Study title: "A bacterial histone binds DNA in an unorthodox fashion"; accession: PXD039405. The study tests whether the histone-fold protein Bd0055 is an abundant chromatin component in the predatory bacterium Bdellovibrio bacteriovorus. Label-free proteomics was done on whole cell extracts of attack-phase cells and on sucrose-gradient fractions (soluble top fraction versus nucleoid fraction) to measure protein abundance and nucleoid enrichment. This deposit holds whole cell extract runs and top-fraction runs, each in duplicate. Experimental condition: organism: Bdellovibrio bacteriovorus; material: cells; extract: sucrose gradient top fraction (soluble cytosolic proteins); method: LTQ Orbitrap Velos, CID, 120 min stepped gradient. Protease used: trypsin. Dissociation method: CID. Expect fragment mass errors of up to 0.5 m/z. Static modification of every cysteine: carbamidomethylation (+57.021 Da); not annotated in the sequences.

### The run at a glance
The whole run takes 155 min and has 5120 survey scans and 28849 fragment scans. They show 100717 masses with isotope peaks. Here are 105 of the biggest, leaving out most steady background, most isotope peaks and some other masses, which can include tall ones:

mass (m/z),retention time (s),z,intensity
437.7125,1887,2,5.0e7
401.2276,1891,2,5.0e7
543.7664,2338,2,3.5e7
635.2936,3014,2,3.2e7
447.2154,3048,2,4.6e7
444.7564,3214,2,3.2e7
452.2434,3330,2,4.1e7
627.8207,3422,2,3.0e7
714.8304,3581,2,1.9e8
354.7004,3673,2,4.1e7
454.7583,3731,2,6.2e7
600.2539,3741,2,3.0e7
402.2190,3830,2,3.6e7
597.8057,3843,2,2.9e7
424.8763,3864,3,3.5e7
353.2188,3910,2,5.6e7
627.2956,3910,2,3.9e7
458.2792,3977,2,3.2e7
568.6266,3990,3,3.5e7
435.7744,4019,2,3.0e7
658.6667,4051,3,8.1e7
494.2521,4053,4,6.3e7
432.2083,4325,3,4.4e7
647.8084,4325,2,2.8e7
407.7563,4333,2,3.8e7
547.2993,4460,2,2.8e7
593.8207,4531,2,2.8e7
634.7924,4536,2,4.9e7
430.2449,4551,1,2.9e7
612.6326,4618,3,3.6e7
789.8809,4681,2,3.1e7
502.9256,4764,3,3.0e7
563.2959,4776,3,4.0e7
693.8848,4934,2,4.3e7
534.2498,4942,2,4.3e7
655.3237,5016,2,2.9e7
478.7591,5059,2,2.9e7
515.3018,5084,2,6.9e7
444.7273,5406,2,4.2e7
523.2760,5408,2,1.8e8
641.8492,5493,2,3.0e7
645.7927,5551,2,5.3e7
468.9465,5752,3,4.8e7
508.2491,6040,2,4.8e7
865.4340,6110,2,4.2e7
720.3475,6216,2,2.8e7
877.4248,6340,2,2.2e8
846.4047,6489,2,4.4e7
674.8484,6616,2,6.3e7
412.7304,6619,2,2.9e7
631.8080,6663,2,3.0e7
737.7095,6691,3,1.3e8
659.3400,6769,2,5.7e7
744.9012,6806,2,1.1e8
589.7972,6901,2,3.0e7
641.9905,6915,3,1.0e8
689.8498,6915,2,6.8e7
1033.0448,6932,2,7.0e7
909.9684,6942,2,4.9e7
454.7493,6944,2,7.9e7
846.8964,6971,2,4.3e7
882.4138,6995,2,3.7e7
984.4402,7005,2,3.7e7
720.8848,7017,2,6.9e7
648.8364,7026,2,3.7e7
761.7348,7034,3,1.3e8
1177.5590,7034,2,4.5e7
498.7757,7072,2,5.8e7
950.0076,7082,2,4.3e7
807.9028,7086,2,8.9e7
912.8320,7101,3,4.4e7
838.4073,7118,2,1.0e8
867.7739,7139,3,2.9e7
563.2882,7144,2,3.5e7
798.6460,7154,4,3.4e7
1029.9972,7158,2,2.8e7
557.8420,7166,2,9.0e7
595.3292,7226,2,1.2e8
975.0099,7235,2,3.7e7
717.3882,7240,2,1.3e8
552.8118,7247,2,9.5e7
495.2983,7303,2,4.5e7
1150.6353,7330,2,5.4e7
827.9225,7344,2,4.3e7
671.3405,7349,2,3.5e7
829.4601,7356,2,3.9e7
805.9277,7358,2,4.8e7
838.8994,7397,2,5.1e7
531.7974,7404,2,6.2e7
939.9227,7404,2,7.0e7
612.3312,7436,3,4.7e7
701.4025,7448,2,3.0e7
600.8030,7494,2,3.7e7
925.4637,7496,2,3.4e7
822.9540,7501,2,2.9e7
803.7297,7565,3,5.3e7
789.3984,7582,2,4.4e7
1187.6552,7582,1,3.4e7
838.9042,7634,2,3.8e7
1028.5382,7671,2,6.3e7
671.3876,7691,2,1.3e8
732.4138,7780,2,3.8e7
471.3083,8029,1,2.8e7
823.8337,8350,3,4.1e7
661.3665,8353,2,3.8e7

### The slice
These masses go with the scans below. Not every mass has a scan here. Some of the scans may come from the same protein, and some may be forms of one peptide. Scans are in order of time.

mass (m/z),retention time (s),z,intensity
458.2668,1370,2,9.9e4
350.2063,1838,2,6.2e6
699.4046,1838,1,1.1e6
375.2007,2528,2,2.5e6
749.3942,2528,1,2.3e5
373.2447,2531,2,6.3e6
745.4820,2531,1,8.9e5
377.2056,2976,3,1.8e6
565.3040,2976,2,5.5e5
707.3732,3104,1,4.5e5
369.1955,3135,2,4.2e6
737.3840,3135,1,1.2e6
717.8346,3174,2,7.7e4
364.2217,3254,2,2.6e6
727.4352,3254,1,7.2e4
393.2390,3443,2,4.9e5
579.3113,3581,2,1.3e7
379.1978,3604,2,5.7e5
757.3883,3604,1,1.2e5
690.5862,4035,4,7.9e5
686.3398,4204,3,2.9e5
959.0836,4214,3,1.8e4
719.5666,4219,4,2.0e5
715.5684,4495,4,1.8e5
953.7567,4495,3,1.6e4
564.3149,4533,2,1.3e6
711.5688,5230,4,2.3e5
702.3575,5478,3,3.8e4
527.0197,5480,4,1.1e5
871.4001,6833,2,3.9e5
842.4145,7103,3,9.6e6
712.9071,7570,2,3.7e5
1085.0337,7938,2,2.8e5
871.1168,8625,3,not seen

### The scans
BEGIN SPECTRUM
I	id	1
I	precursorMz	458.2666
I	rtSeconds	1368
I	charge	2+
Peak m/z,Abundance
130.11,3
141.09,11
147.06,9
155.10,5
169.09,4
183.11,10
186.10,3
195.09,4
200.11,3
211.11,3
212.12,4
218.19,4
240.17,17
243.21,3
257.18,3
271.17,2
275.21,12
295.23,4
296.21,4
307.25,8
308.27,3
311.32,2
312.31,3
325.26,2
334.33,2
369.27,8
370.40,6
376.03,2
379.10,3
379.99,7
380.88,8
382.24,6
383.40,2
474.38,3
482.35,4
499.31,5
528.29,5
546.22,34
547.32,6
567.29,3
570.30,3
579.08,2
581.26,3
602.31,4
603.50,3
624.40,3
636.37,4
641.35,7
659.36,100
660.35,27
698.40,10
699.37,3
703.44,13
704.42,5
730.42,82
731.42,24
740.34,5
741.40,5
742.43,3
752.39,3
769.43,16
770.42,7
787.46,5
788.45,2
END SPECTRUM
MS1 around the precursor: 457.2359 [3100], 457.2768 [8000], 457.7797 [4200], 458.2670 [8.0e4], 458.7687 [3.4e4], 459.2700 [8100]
Matched peaks: 546.22 y4; 659.36 y5 +I; 787.46 y6 +K; 257.18 b2 +QK; 499.31 b4 +IE; 271.17 y2-NH3; 528.29 y4-H2O; 641.35 y5-H2O; 769.43 y6-H2O; 240.17 b2-NH3; 482.35 b4-NH3; 547.32 y4 13C; 660.35 y5 13C; 788.45 y6 13C
Call: QKIEEIR (prob. 55%); else KQIEVNGK (prob. 25%)
The fragments do not clearly separate these candidates.

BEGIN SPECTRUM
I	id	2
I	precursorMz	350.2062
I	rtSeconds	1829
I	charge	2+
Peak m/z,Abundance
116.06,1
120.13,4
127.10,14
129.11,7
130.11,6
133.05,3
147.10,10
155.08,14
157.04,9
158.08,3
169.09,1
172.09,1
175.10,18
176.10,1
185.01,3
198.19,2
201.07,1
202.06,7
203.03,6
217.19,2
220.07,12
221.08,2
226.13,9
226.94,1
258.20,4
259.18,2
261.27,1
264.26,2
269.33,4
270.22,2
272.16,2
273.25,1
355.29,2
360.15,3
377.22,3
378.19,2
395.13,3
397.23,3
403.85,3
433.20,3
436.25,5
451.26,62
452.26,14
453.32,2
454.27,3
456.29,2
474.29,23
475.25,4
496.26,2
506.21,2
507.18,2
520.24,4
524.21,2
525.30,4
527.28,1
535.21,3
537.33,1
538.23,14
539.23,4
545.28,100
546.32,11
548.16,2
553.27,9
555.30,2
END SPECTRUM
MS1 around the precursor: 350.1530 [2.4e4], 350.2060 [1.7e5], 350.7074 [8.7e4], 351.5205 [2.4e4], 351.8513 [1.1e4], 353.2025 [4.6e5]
Matched peaks: 147.10 y1 +K; 474.29 y4 +EVV; 545.28 y5 +A; 155.08 b2 +GP; 226.13 b3 +A; 454.27 b5 +EV; 553.27 b6 +V; 129.11 y1-H2O; 456.29 y4-H2O; 436.25 b5-H2O; 535.21 b6-H2O; 127.10 a2; 525.30 a6; 475.25 y4 13C; 546.32 y5 13C
Call: GPAEVVK (prob. 95%)

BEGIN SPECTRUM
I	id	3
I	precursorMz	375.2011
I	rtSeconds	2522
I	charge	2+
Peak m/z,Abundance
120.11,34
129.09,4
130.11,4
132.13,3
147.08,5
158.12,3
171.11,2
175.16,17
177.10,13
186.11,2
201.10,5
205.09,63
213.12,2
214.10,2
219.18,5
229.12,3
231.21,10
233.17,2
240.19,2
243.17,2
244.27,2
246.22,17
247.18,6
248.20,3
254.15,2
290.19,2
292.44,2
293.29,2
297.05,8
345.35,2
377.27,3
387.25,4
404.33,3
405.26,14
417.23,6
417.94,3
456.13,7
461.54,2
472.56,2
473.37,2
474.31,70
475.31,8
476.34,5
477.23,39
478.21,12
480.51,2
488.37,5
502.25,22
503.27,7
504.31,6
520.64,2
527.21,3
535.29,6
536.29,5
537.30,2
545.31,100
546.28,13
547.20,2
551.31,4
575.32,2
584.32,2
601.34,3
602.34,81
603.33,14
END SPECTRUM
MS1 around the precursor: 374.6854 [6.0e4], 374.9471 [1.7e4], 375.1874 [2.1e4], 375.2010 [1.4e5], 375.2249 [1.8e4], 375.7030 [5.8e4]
Matched peaks: 175.16 y1 +R; 246.22 y2 +A; 345.35 y3 +V; 474.31 y4 +E; 545.31 y5 +A; 602.34 y6 +G; 205.09 b2 +FG; 405.26 b4 +AE; 575.32 b6 +VA; 158.12 y1-NH3; 584.32 y6-H2O; 387.25 b4-H2O; 177.10 a2; 475.31 y4 13C; 546.28 y5 13C; 603.33 y6 13C
Call: FGAEVAR (prob. 99%)

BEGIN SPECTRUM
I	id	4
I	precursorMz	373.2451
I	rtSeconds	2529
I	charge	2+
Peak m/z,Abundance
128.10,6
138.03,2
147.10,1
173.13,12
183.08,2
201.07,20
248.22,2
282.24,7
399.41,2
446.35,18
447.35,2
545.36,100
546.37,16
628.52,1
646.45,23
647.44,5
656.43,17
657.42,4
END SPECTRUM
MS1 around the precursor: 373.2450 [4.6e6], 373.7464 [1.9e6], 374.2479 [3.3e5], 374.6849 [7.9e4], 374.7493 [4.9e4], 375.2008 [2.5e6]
Matched peaks: 147.10 y1 +K; 248.22 y2 +T; 446.35 y4 +VV; 545.36 y5 +V; 646.45 y6 +T; 201.07 b2 +VT; 282.24 b3-H2O; 173.13 a2; 447.35 y4 13C; 546.37 y5 13C; 647.44 y6 13C
Call: VTVVVTK (prob. 99%)

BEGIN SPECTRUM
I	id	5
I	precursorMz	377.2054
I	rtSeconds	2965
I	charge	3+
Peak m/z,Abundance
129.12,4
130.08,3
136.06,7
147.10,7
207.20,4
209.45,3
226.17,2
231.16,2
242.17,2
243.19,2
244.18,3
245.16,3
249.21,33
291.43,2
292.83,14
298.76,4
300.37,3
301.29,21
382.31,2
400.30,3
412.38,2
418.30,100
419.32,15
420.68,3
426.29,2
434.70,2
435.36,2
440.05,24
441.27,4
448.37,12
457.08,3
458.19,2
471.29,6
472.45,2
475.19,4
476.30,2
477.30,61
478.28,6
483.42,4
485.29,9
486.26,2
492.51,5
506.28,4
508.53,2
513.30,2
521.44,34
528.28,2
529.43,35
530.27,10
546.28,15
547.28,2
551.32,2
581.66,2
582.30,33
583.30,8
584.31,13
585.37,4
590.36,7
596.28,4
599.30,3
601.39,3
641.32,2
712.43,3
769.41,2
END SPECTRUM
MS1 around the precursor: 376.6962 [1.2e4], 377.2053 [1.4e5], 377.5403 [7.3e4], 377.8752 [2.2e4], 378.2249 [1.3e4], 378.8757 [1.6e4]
Matched peaks: 147.10 y1 +K; 418.30 y4 +GVD; 546.28 y5 +Q; 448.37 y8++ +HVL; 529.43 y9++ +Y; 471.29 b4; 584.31 b5 +L; 292.83 b5++; 712.43 b6 +Q; 769.41 b7 +G; 434.70 b8++ +V; 129.12 y1-H2O; 207.20 a2; 136.06 imm(Y); 419.32 y4 13C; 472.45 b4 13C; 547.28 y5 13C; 585.37 b5 13C
Call: AYHVLQGVDK (prob. 99%)

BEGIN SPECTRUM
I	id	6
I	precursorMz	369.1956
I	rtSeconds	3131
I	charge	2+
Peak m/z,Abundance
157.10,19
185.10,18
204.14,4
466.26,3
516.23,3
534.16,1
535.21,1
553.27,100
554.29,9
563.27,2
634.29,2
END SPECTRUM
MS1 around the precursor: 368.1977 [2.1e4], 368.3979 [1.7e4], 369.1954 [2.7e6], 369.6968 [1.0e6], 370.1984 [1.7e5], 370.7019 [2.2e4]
Matched peaks: 204.14 y2 +GK; 466.26 y4 +FD; 553.27 y5 +S; 185.10 b2 +AI; 534.16 b5 +SFD; 535.21 y5-H2O; 516.23 b5-H2O; 157.10 a2; 554.29 y5 13C
Call: AISFDGK (prob. 98%)

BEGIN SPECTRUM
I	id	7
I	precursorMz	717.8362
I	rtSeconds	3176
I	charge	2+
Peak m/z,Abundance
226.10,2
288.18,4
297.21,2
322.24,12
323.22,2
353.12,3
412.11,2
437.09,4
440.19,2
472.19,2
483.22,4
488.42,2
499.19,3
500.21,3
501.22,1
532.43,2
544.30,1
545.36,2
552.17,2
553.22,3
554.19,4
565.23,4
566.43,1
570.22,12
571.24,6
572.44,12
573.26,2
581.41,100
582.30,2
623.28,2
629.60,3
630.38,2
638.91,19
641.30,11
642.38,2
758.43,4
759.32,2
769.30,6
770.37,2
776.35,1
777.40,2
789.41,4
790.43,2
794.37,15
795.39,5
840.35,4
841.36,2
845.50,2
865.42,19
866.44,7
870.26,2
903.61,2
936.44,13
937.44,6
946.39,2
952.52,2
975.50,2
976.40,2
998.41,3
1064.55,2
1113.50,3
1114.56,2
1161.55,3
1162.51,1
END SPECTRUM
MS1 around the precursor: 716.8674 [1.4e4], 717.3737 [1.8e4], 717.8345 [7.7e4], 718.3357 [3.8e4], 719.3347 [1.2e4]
Matched peaks: 322.24 y2 +FR; 437.09 y3 +D; 565.23 y4 +Q; 794.37 y6 +QT; 865.42 y7 +A; 936.44 y8 +A; 1161.55 y10 +PQ; 581.41 y10++; 638.91 y11++ +D; 499.19 b5; 570.22 b6 +A; 641.30 b7 +A; 769.30 b8 +Q; 870.26 b9 +T; 998.41 b10 +Q; 1113.50 b11 +D; 777.40 y6-NH3; 572.44 y10-H2O++; 353.12 b4-H2O; 552.17 b6-H2O; 553.22 b6-NH3; 623.28 b7-H2O; 566.43 y4 13C; 571.24 b6 13C; 642.38 b7 13C; 770.37 b8 13C; 795.39 y6 13C; 866.44 y7 13C; 937.44 y8 13C; 1114.56 b11 13C; 1162.51 y10 13C
Call: SADPQAAQTQDFR (prob. 99%)

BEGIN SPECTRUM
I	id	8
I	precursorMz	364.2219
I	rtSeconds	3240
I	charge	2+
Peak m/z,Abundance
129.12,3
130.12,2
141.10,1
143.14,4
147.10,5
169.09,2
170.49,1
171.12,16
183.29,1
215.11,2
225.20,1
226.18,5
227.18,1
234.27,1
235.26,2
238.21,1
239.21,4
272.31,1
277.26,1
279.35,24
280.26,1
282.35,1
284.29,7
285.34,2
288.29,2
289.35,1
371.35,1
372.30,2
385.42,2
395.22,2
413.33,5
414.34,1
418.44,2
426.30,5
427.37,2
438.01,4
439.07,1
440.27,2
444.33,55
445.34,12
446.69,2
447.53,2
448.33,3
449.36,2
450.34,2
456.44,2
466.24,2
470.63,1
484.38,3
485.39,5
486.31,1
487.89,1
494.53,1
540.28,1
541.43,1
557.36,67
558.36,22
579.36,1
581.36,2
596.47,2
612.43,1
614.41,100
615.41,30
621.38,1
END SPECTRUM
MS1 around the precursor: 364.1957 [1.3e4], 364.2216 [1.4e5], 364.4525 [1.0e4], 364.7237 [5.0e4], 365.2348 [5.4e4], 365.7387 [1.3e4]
Matched peaks: 147.10 y1 +K; 444.33 y4 +EAP; 557.36 y5 +I; 279.35 y5++; 614.41 y6 +G; 171.12 b2 +LG; 284.29 b3 +I; 413.33 b4 +E; 484.38 b5 +A; 129.12 y1-H2O; 226.18 y2-H2O; 426.30 y4-H2O; 395.22 b4-H2O; 143.14 a2; 414.34 b4 13C; 427.37 y4-H2O 13C; 445.34 y4 13C; 558.36 y5 13C; 615.41 y6 13C
Call: LGIEAPK (prob. 99%)

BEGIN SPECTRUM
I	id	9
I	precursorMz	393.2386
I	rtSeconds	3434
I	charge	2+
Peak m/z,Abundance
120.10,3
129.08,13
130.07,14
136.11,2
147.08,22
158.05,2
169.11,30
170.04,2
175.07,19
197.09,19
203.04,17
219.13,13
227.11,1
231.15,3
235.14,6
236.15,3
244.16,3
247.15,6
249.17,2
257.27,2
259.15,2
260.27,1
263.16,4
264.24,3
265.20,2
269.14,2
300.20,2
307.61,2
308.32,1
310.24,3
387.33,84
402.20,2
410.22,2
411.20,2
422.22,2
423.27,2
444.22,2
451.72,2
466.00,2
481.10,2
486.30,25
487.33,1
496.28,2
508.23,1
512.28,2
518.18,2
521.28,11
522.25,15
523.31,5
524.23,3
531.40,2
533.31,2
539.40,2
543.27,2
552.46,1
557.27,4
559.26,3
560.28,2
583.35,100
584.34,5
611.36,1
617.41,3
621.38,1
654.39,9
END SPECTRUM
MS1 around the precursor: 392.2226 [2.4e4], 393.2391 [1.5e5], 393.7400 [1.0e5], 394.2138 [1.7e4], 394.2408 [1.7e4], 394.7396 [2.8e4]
Matched peaks: 387.33 y3 +IVR; 486.30 y4 +V; 583.35 y5 +P; 654.39 y6 +A; 203.04 b2 +MA; 158.05 y1-NH3; 175.07 y1 or a2; 487.33 y4 13C; 584.34 y5 13C
Call: MAPVIVR (prob. 99%)

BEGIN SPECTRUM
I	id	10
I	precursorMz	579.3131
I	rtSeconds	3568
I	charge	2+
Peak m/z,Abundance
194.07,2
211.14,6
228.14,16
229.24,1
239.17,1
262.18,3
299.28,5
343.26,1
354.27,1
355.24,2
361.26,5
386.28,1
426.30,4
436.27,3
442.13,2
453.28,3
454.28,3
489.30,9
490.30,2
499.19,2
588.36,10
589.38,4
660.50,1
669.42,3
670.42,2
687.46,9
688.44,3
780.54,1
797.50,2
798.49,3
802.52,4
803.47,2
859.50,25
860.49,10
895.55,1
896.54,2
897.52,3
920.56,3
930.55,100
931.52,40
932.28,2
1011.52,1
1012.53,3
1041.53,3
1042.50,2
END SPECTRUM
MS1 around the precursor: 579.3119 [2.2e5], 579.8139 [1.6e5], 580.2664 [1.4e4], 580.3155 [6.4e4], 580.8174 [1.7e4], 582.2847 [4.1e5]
Matched peaks: 262.18 y2 +DK; 361.26 y3 +V; 489.30 y4 +Q; 588.36 y5 +V; 687.46 y6 +V; 802.52 y7 +D; 859.50 y8 +G; 930.55 y9 +A; 228.14 b2 +VQ; 299.28 b3 +A; 797.50 b8; 896.54 b9 +V; 1011.52 b10 +D; 1041.53 y10-NH3; 211.14 b2-NH3; 453.28 b5-H2O; 454.28 b5-NH3; 490.30 y4 13C; 589.38 y5 13C; 688.44 y6 13C; 803.47 y7 13C; 860.49 y8 13C; 931.52 y9 13C; 1042.50 y10-NH3 13C
Call: VQAGDVVQVDK (prob. 99%)

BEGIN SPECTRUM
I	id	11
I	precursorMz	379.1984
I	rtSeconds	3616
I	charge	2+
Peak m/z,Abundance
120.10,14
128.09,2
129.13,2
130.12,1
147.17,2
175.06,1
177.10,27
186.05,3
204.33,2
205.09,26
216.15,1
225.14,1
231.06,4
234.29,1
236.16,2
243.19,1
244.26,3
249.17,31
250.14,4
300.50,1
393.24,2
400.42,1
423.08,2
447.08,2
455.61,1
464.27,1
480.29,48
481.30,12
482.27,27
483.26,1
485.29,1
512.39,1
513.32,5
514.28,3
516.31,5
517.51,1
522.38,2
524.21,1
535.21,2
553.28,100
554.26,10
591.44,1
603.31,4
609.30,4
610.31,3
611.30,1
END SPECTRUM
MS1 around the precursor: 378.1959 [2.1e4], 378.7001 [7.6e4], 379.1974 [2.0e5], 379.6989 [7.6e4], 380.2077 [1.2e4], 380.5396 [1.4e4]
Matched peaks: 147.17 y1 +K; 482.27 y4 +FTS; 553.28 y5 +A; 205.09 b2 +GF; 535.21 y5-H2O; 177.10 a2; 120.10 imm(F); 483.26 y4 13C; 554.26 y5 13C
Call: GFAFTSK (prob. 99%)

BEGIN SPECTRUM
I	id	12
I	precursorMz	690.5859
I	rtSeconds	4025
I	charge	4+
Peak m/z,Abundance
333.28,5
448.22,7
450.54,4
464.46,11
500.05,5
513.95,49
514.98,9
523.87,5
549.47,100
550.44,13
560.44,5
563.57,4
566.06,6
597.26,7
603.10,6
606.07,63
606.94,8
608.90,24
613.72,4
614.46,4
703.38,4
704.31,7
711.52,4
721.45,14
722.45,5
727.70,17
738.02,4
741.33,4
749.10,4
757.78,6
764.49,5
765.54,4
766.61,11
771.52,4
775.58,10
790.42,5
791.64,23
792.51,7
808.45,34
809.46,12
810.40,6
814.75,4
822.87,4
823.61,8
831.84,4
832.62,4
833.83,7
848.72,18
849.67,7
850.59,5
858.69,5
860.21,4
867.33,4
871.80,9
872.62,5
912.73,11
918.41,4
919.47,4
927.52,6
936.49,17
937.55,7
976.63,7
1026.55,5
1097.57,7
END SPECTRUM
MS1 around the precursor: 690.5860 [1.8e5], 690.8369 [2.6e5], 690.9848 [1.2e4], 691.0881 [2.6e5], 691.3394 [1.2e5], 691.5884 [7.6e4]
Matched peaks: 333.28 y3 +ADK; 448.22 y4 +D; 721.45 y7 +ATT; 808.45 y8 +S; 936.49 y9 +Q; 711.52 y13++; 775.58 y14++ +Q; 764.49 b6; 927.52 b7 +Y; 464.46 b7++; 1026.55 b8 +V; 513.95 b8++; 606.07 b10++ +AI; 727.70 b12++ +QD; 791.64 b13++ +Q; 848.72 b14++ +N; 912.73 b15++ +Q; 608.90 b15+++; 976.63 b16++ +Q; 871.80 b23+++; 703.38 y7-H2O; 790.42 y8-H2O; 766.61 y14-H2O++; 549.47 b9++ or y5; 722.45 y7 13C; 809.46 y8 13C; 937.55 y9 13C
Call: IHREEVYVAIQDQNQQSATTDADK (prob. 99%)

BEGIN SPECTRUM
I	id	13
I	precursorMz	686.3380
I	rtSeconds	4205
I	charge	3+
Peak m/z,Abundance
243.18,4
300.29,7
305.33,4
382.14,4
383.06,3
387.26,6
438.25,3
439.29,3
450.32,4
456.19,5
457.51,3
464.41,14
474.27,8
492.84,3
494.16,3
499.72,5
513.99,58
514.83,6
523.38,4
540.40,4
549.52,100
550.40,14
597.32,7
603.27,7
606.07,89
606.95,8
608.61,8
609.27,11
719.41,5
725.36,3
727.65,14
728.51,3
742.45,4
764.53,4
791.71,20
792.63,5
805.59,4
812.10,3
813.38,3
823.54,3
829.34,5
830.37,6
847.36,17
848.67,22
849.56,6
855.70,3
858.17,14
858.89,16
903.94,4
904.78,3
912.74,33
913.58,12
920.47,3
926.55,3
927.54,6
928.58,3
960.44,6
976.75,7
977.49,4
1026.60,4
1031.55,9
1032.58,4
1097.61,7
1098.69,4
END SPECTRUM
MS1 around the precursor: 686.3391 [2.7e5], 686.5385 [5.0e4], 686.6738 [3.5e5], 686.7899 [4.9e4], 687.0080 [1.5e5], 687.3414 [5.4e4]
Against scan 12, the neutral mass is about 702.32 Da lighter. Recurring here: scan 12's b8, b8++, b10++, b12++, b13++, b14++, b15++ and b16++.
Matched peaks: 719.41 y6; 847.36 y7 +Q; 960.44 y8 +I; 1031.55 y9 +A; 764.53 b6; 927.54 b7 +Y; 464.41 b7++; 1026.60 b8 +V; 513.99 b8++; 1097.61 b9 +A; 549.52 b9++; 606.07 b10++ +I; 727.65 b12++ +QD; 791.71 b13++ +Q; 848.67 b14++ +N; 912.74 b15++ +Q; 976.75 b16++ +Q; 829.34 y7-H2O; 830.37 y7-NH3; 928.58 b7 13C; 1032.58 y9 13C; 1098.69 b9 13C
Call: IHREEVYVAIQDQNQQS (prob. 99%)

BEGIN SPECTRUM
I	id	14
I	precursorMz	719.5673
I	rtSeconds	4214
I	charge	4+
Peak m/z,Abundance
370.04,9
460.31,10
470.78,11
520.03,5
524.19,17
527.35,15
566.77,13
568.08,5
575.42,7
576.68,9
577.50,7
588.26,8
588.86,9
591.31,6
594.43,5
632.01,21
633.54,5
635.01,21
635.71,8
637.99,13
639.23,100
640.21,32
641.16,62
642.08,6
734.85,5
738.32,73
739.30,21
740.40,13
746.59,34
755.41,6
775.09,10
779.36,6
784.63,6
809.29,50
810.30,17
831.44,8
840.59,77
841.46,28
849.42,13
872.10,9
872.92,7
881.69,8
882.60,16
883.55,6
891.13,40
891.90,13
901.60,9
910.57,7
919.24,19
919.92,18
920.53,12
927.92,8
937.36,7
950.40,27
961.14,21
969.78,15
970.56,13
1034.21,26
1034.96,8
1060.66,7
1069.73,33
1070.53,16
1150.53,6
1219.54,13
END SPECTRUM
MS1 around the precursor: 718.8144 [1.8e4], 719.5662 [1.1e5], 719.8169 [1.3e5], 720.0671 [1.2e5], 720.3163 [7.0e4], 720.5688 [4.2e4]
Matched peaks: 524.19 y4; 639.23 y5 +D; 738.32 y6 +V; 809.29 y7 +A; 937.36 y8 +Q; 575.42 y16+++; 755.41 b6; 470.78 b8++ +QG; 527.35 b9++ +L; 576.68 b10++ +V; 775.09 b14++; 840.59 b15++ +M; 891.13 b16++ +T; 969.78 b18++ +GT; 1034.21 b19++ +Q; 1069.73 b20++ +A; 831.44 b15-H2O++; 961.14 b18-H2O++; 746.59 b13++ or b21+++; 919.24 b17++ or y8-H2O; 640.21 y5 13C; 739.30 y6 13C; 810.30 y7 13C
Call: M(ox)HNEQVQGLVSHDGMTGTQAVDDM(ox)SR (prob. 90%); else MHNEQVQGLVSHDGM(ox)TGTQAVDDM(ox)SR (prob. 10%)
Same sequence; the site is what is uncertain.

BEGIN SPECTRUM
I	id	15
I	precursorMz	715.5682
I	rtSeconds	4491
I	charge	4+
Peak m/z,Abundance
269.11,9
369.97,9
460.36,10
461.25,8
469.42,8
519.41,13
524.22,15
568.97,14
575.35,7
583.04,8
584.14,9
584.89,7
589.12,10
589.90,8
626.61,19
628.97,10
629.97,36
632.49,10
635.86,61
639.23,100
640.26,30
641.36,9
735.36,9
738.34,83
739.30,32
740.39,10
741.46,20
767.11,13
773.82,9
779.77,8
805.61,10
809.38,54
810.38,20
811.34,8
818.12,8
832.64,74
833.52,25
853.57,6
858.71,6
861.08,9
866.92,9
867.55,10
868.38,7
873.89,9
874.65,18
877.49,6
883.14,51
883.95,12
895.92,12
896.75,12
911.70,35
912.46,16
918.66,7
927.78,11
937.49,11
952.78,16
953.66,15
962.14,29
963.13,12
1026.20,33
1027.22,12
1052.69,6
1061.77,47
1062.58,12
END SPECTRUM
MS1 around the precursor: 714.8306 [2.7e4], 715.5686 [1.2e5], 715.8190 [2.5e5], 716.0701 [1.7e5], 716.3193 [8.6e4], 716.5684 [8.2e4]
Compared with scan 14, the neutral mass is about 16.00 Da lighter. The peaks in common include scan 14's y4, y5, y6, y7, y8 and y16+++. Shifted by that mass, divided by the ion's charge: scan 14's b9++ to 519.41, b10++ to 568.97, b14++ to 767.11, b15++ to 832.64, b16++ to 883.14.
Matched peaks: 524.22 y4; 639.23 y5 +D; 738.34 y6 +V; 809.38 y7 +A; 937.49 y8 +Q; 469.42 y8++; 575.35 y16+++; 269.11 b2 +MH; 519.41 b9++; 568.97 b10++ +V; 767.11 b14++; 832.64 b15++ +M; 883.14 b16++ +T; 962.14 b18++ +GT; 1026.20 b19++ +Q; 1061.77 b20++ +A; 853.57 y16-H2O++; 873.89 b16-H2O++; 911.70 b17++ or y17++; 810.38 y7 13C
Call: MHNEQVQGLVSHDGMTGTQAVDDM(ox)SR (prob. 99%)

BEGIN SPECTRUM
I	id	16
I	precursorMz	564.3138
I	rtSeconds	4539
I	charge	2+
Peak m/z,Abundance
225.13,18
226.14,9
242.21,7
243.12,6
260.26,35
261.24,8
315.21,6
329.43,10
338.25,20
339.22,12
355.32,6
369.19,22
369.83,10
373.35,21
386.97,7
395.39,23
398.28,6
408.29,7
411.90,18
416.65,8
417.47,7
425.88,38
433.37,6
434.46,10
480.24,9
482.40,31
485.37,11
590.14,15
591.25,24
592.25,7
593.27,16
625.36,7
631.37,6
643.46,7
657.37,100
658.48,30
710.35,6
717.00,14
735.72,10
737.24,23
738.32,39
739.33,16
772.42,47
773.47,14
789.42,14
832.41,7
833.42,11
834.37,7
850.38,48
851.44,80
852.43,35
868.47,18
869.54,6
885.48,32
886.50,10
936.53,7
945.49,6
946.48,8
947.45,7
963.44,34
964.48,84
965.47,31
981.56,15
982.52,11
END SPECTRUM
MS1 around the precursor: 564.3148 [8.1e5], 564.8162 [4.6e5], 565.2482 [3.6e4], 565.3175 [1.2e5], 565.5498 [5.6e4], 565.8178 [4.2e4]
Matched peaks: no ion series assigned
Call: unidentified

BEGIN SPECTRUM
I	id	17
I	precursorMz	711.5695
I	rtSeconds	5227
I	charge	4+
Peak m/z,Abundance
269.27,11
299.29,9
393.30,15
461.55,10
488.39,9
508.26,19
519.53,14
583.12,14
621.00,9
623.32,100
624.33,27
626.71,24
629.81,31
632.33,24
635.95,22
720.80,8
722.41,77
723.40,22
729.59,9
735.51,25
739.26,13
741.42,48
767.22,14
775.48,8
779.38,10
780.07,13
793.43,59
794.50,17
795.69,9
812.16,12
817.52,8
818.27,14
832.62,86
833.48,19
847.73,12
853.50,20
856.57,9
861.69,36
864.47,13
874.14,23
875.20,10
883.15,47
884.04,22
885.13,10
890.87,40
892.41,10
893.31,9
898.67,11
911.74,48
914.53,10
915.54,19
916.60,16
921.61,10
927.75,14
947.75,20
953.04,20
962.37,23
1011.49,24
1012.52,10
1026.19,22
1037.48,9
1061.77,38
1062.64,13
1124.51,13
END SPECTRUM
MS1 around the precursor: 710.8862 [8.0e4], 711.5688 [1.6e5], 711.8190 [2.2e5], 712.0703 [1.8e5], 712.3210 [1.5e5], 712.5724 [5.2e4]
Compared with scan 15, this peptide measures about 15.99 Da lighter. Recurring here: scan 15's b2, b9++, b14++, b15++, b16++, b18++, b19++ and b20++. Shifted by that mass: that scan's y4 to 508.26, y5 to 623.32, y6 to 722.41, y7 to 793.43, y8 to 921.61.
Matched peaks: 393.30 y3 +MSR; 508.26 y4 +D; 623.32 y5 +D; 722.41 y6 +V; 793.43 y7 +A; 921.61 y8 +Q; 269.27 b2 +MH; 739.26 b6; 1037.48 b9 +QGL; 519.53 b9++; 767.22 b14++; 832.62 b15++ +M; 883.15 b16++ +T; 911.74 b17++ +G; 962.37 b18++ +T; 1026.19 b19++ +Q; 1061.77 b20++ +A; 741.42 b21+++ +V; 861.69 b24+++ +DDM; 890.87 b25+++ +S; 874.14 b16-H2O++; 624.33 y5 13C; 723.40 y6 13C; 794.50 y7 13C
Call: MHNEQVQGLVSHDGMTGTQAVDDMSR (prob. 99%)

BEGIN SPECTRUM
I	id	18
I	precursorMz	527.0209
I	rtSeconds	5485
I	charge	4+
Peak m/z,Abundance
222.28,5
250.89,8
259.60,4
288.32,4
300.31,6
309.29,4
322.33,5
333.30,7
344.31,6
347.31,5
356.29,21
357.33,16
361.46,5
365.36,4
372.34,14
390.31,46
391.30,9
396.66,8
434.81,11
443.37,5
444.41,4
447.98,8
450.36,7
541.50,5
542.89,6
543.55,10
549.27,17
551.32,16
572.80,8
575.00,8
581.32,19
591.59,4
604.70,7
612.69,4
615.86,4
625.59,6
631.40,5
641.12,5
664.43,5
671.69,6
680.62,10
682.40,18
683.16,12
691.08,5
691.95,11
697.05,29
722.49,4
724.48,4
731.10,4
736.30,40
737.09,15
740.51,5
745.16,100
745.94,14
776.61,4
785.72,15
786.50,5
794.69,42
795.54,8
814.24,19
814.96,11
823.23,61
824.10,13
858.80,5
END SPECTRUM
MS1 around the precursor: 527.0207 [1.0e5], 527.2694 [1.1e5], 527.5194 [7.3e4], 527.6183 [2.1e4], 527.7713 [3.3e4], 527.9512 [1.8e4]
Matched peaks: 333.30 y3 +TGR; 390.31 y4 +G; 736.30 y15++; 581.32 y18+++ +PGD; 680.62 b13++; 745.16 b14++ +E; 794.69 b15++ +V; 823.23 b16++ +G; 572.80 y11++ or b17+++; 391.30 y4 13C
Call: QVHPGDGTGLHFLEVGAGTGR (prob. 99%)

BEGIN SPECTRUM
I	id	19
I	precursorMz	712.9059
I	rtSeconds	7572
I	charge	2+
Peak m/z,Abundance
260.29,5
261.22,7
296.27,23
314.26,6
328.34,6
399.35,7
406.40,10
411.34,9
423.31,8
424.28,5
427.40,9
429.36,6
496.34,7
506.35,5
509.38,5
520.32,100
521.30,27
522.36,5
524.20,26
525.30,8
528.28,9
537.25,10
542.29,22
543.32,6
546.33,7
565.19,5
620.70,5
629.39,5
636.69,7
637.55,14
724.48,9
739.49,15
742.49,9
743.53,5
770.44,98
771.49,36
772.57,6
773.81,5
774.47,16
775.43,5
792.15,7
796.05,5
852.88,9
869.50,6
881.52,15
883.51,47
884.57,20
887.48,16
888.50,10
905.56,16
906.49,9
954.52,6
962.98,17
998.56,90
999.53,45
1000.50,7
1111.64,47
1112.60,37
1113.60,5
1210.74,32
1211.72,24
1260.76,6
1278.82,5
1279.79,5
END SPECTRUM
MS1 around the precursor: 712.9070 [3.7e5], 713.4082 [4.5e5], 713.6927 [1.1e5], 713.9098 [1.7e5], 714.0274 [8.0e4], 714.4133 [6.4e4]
Matched peaks: 260.29 y2 +LK; 423.31 y3 +Y; 520.32 y4 +P; 770.44 y6 +SY; 883.51 y7 +L; 998.56 y8 +D; 1111.64 y9 +L; 1210.74 y10 +V; 314.26 b3 +ITV; 427.40 b4 +L; 542.29 b5 +D; 742.49 b7 +LS; 905.56 b8 +Y; 1278.82 b11 +PYL; 296.27 b3-H2O; 524.20 b5-H2O; 637.55 b6-H2O; 724.48 b7-H2O; 887.48 b8-H2O; 1260.76 b11-H2O; 399.35 a4; 521.30 y4 13C; 543.32 b5 13C; 743.53 b7 13C; 771.49 y6 13C; 884.57 y7 13C; 888.50 b8-H2O 13C; 906.49 b8 13C; 999.53 y8 13C; 1112.60 y9 13C; 1211.72 y10 13C; 1279.79 b11 13C
Call: ITVLDLSYPYLK (prob. 99%)

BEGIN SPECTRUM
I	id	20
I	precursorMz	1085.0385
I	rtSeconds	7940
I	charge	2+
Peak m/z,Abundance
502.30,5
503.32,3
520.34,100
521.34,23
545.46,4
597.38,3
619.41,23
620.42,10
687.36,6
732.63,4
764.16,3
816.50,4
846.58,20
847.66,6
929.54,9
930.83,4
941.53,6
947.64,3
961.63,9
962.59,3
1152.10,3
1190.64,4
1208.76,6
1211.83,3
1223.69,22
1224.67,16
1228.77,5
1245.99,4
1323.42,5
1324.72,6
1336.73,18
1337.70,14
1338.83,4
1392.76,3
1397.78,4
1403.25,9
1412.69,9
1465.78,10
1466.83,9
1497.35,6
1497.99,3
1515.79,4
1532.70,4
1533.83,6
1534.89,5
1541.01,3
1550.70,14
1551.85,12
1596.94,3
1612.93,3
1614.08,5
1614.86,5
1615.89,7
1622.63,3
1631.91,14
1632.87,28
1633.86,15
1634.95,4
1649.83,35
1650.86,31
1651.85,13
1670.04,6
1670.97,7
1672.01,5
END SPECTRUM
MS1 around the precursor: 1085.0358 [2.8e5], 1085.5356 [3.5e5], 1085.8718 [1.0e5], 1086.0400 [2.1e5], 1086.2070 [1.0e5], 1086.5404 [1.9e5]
Matched peaks: 520.34 y4; 619.41 y5 +V; 732.63 y6 +I; 846.58 y7 +N; 961.63 y8 +D; 1223.69 y10 +FD; 1336.73 y11 +L; 1465.78 y12 +E; 1612.93 y13 +F; 1550.70 b14; 1649.83 b15 +V; 502.30 y4-H2O; 687.36 b7-NH3; 816.50 b8-NH3; 929.54 b9-NH3; 1190.64 b11-H2O; 1532.70 b14-H2O; 1533.83 b14-NH3; 1631.91 b15-H2O; 1632.87 b15-NH3; 521.34 y4 13C; 620.42 y5 13C; 847.66 y7 13C; 962.59 y8 13C; 1224.67 y10 13C; 1337.70 y11 13C; 1466.83 y12 13C; 1534.89 b14-NH3 13C; 1551.85 b14 13C; 1633.86 b15-NH3 13C; 1650.86 b15 13C
Call: SGLNQGFELFDDNIVPTFR (prob. 99%)

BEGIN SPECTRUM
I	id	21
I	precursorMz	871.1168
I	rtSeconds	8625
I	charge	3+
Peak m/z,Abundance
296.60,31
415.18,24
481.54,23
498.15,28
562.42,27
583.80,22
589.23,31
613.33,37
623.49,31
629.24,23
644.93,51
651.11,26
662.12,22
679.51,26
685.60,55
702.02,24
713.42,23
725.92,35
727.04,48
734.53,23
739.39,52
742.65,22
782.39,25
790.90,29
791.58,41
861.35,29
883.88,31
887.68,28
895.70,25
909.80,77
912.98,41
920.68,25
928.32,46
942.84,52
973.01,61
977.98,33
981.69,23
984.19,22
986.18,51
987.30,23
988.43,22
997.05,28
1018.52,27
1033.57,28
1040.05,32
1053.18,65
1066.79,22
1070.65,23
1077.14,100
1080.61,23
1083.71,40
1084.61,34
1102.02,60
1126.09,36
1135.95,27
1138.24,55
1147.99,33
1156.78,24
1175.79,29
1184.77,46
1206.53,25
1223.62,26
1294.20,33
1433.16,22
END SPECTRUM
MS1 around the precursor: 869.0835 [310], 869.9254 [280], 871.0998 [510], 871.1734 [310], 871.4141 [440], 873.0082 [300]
Matched peaks: no ion series assigned
Call: unknown

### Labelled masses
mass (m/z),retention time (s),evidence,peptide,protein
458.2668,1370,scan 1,QKIEEIR (uncertain),-
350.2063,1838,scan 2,GPAEVVK,rplU
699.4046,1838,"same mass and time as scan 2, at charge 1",GPAEVVK,rplU
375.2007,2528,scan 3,FGAEVAR,nuoB
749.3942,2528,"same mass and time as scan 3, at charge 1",FGAEVAR,nuoB
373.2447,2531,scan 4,VTVVVTK,rplU
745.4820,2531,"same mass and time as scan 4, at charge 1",VTVVVTK,rplU
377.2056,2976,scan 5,AYHVLQGVDK,nuoB
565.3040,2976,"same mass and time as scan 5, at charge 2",AYHVLQGVDK,nuoB
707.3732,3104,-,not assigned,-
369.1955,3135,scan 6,AISFDGK,rplU
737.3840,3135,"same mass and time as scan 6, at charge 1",AISFDGK,rplU
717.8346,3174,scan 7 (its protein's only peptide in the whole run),SADPQAAQTQDFR,Uncharacterized protein (Q6MNI5) (rests on one peptide)
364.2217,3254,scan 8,LGIEAPK,csrA
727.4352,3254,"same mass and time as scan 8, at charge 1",LGIEAPK,csrA
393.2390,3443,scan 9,MAPVIVR,nuoB
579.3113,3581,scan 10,VQAGDVVQVDK,rplU
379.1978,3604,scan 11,GFAFTSK,nuoB
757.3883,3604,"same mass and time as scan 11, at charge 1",GFAFTSK,nuoB
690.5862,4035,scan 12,IHREEVYVAIQDQNQQSATTDADK,csrA
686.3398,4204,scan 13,IHREEVYVAIQDQNQQS,csrA
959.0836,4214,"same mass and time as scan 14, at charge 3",M(ox)HNEQVQGLVSHDGMTGTQAVDDM(ox)SR (site uncertain),nuoB
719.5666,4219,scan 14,M(ox)HNEQVQGLVSHDGMTGTQAVDDM(ox)SR (site uncertain),nuoB
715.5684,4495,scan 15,MHNEQVQGLVSHDGMTGTQAVDDM(ox)SR,nuoB
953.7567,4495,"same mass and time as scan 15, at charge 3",MHNEQVQGLVSHDGMTGTQAVDDM(ox)SR,nuoB
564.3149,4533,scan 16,not assigned,-
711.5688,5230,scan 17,MHNEQVQGLVSHDGMTGTQAVDDMSR,nuoB
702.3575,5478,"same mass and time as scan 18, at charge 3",QVHPGDGTGLHFLEVGAGTGR,Ubiquinone/menaquinone biosynthesis protein (Q6MKN8)
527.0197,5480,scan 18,QVHPGDGTGLHFLEVGAGTGR,Ubiquinone/menaquinone biosynthesis protein (Q6MKN8)
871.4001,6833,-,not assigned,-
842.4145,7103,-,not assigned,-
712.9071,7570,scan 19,ITVLDLSYPYLK,Ubiquinone/menaquinone biosynthesis protein (Q6MKN8)
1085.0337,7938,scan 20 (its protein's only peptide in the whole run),SGLNQGFELFDDNIVPTFR,Sulfatase N-terminal domain-containing protein (Q6MQJ0) (rests on one peptide)
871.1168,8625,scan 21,not assigned,-

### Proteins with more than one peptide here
- Scans 2, 4, 6 and 10: 4 peptides of Large ribosomal subunit protein bL21 (rplU, Q6MGS3). These scans cover residues 14-24, 58-64, 99-105 and 141-147 of its 187 residues.
- Scans 3, 5, 9, 11, 14, 15 and 17: 5 peptides of NADH-quinone oxidoreductase subunit B (nuoB, Q6MIR4). These scans cover residues 1-33, 73-79, 98-104 and 130-139 of its 187 residues.
- Scans 8, 12 and 13: 3 peptides of Translational regulator CsrA (csrA, A0A1Z3NBQ1). These scans cover residues 32-38 and 42-65 of its 75 residues.
- Scans 18 and 19: 2 peptides of Ubiquinone/menaquinone biosynthesis protein (Bd2350, Q6MKN8). These scans cover residues 180-200 and 214-225 of its 356 residues.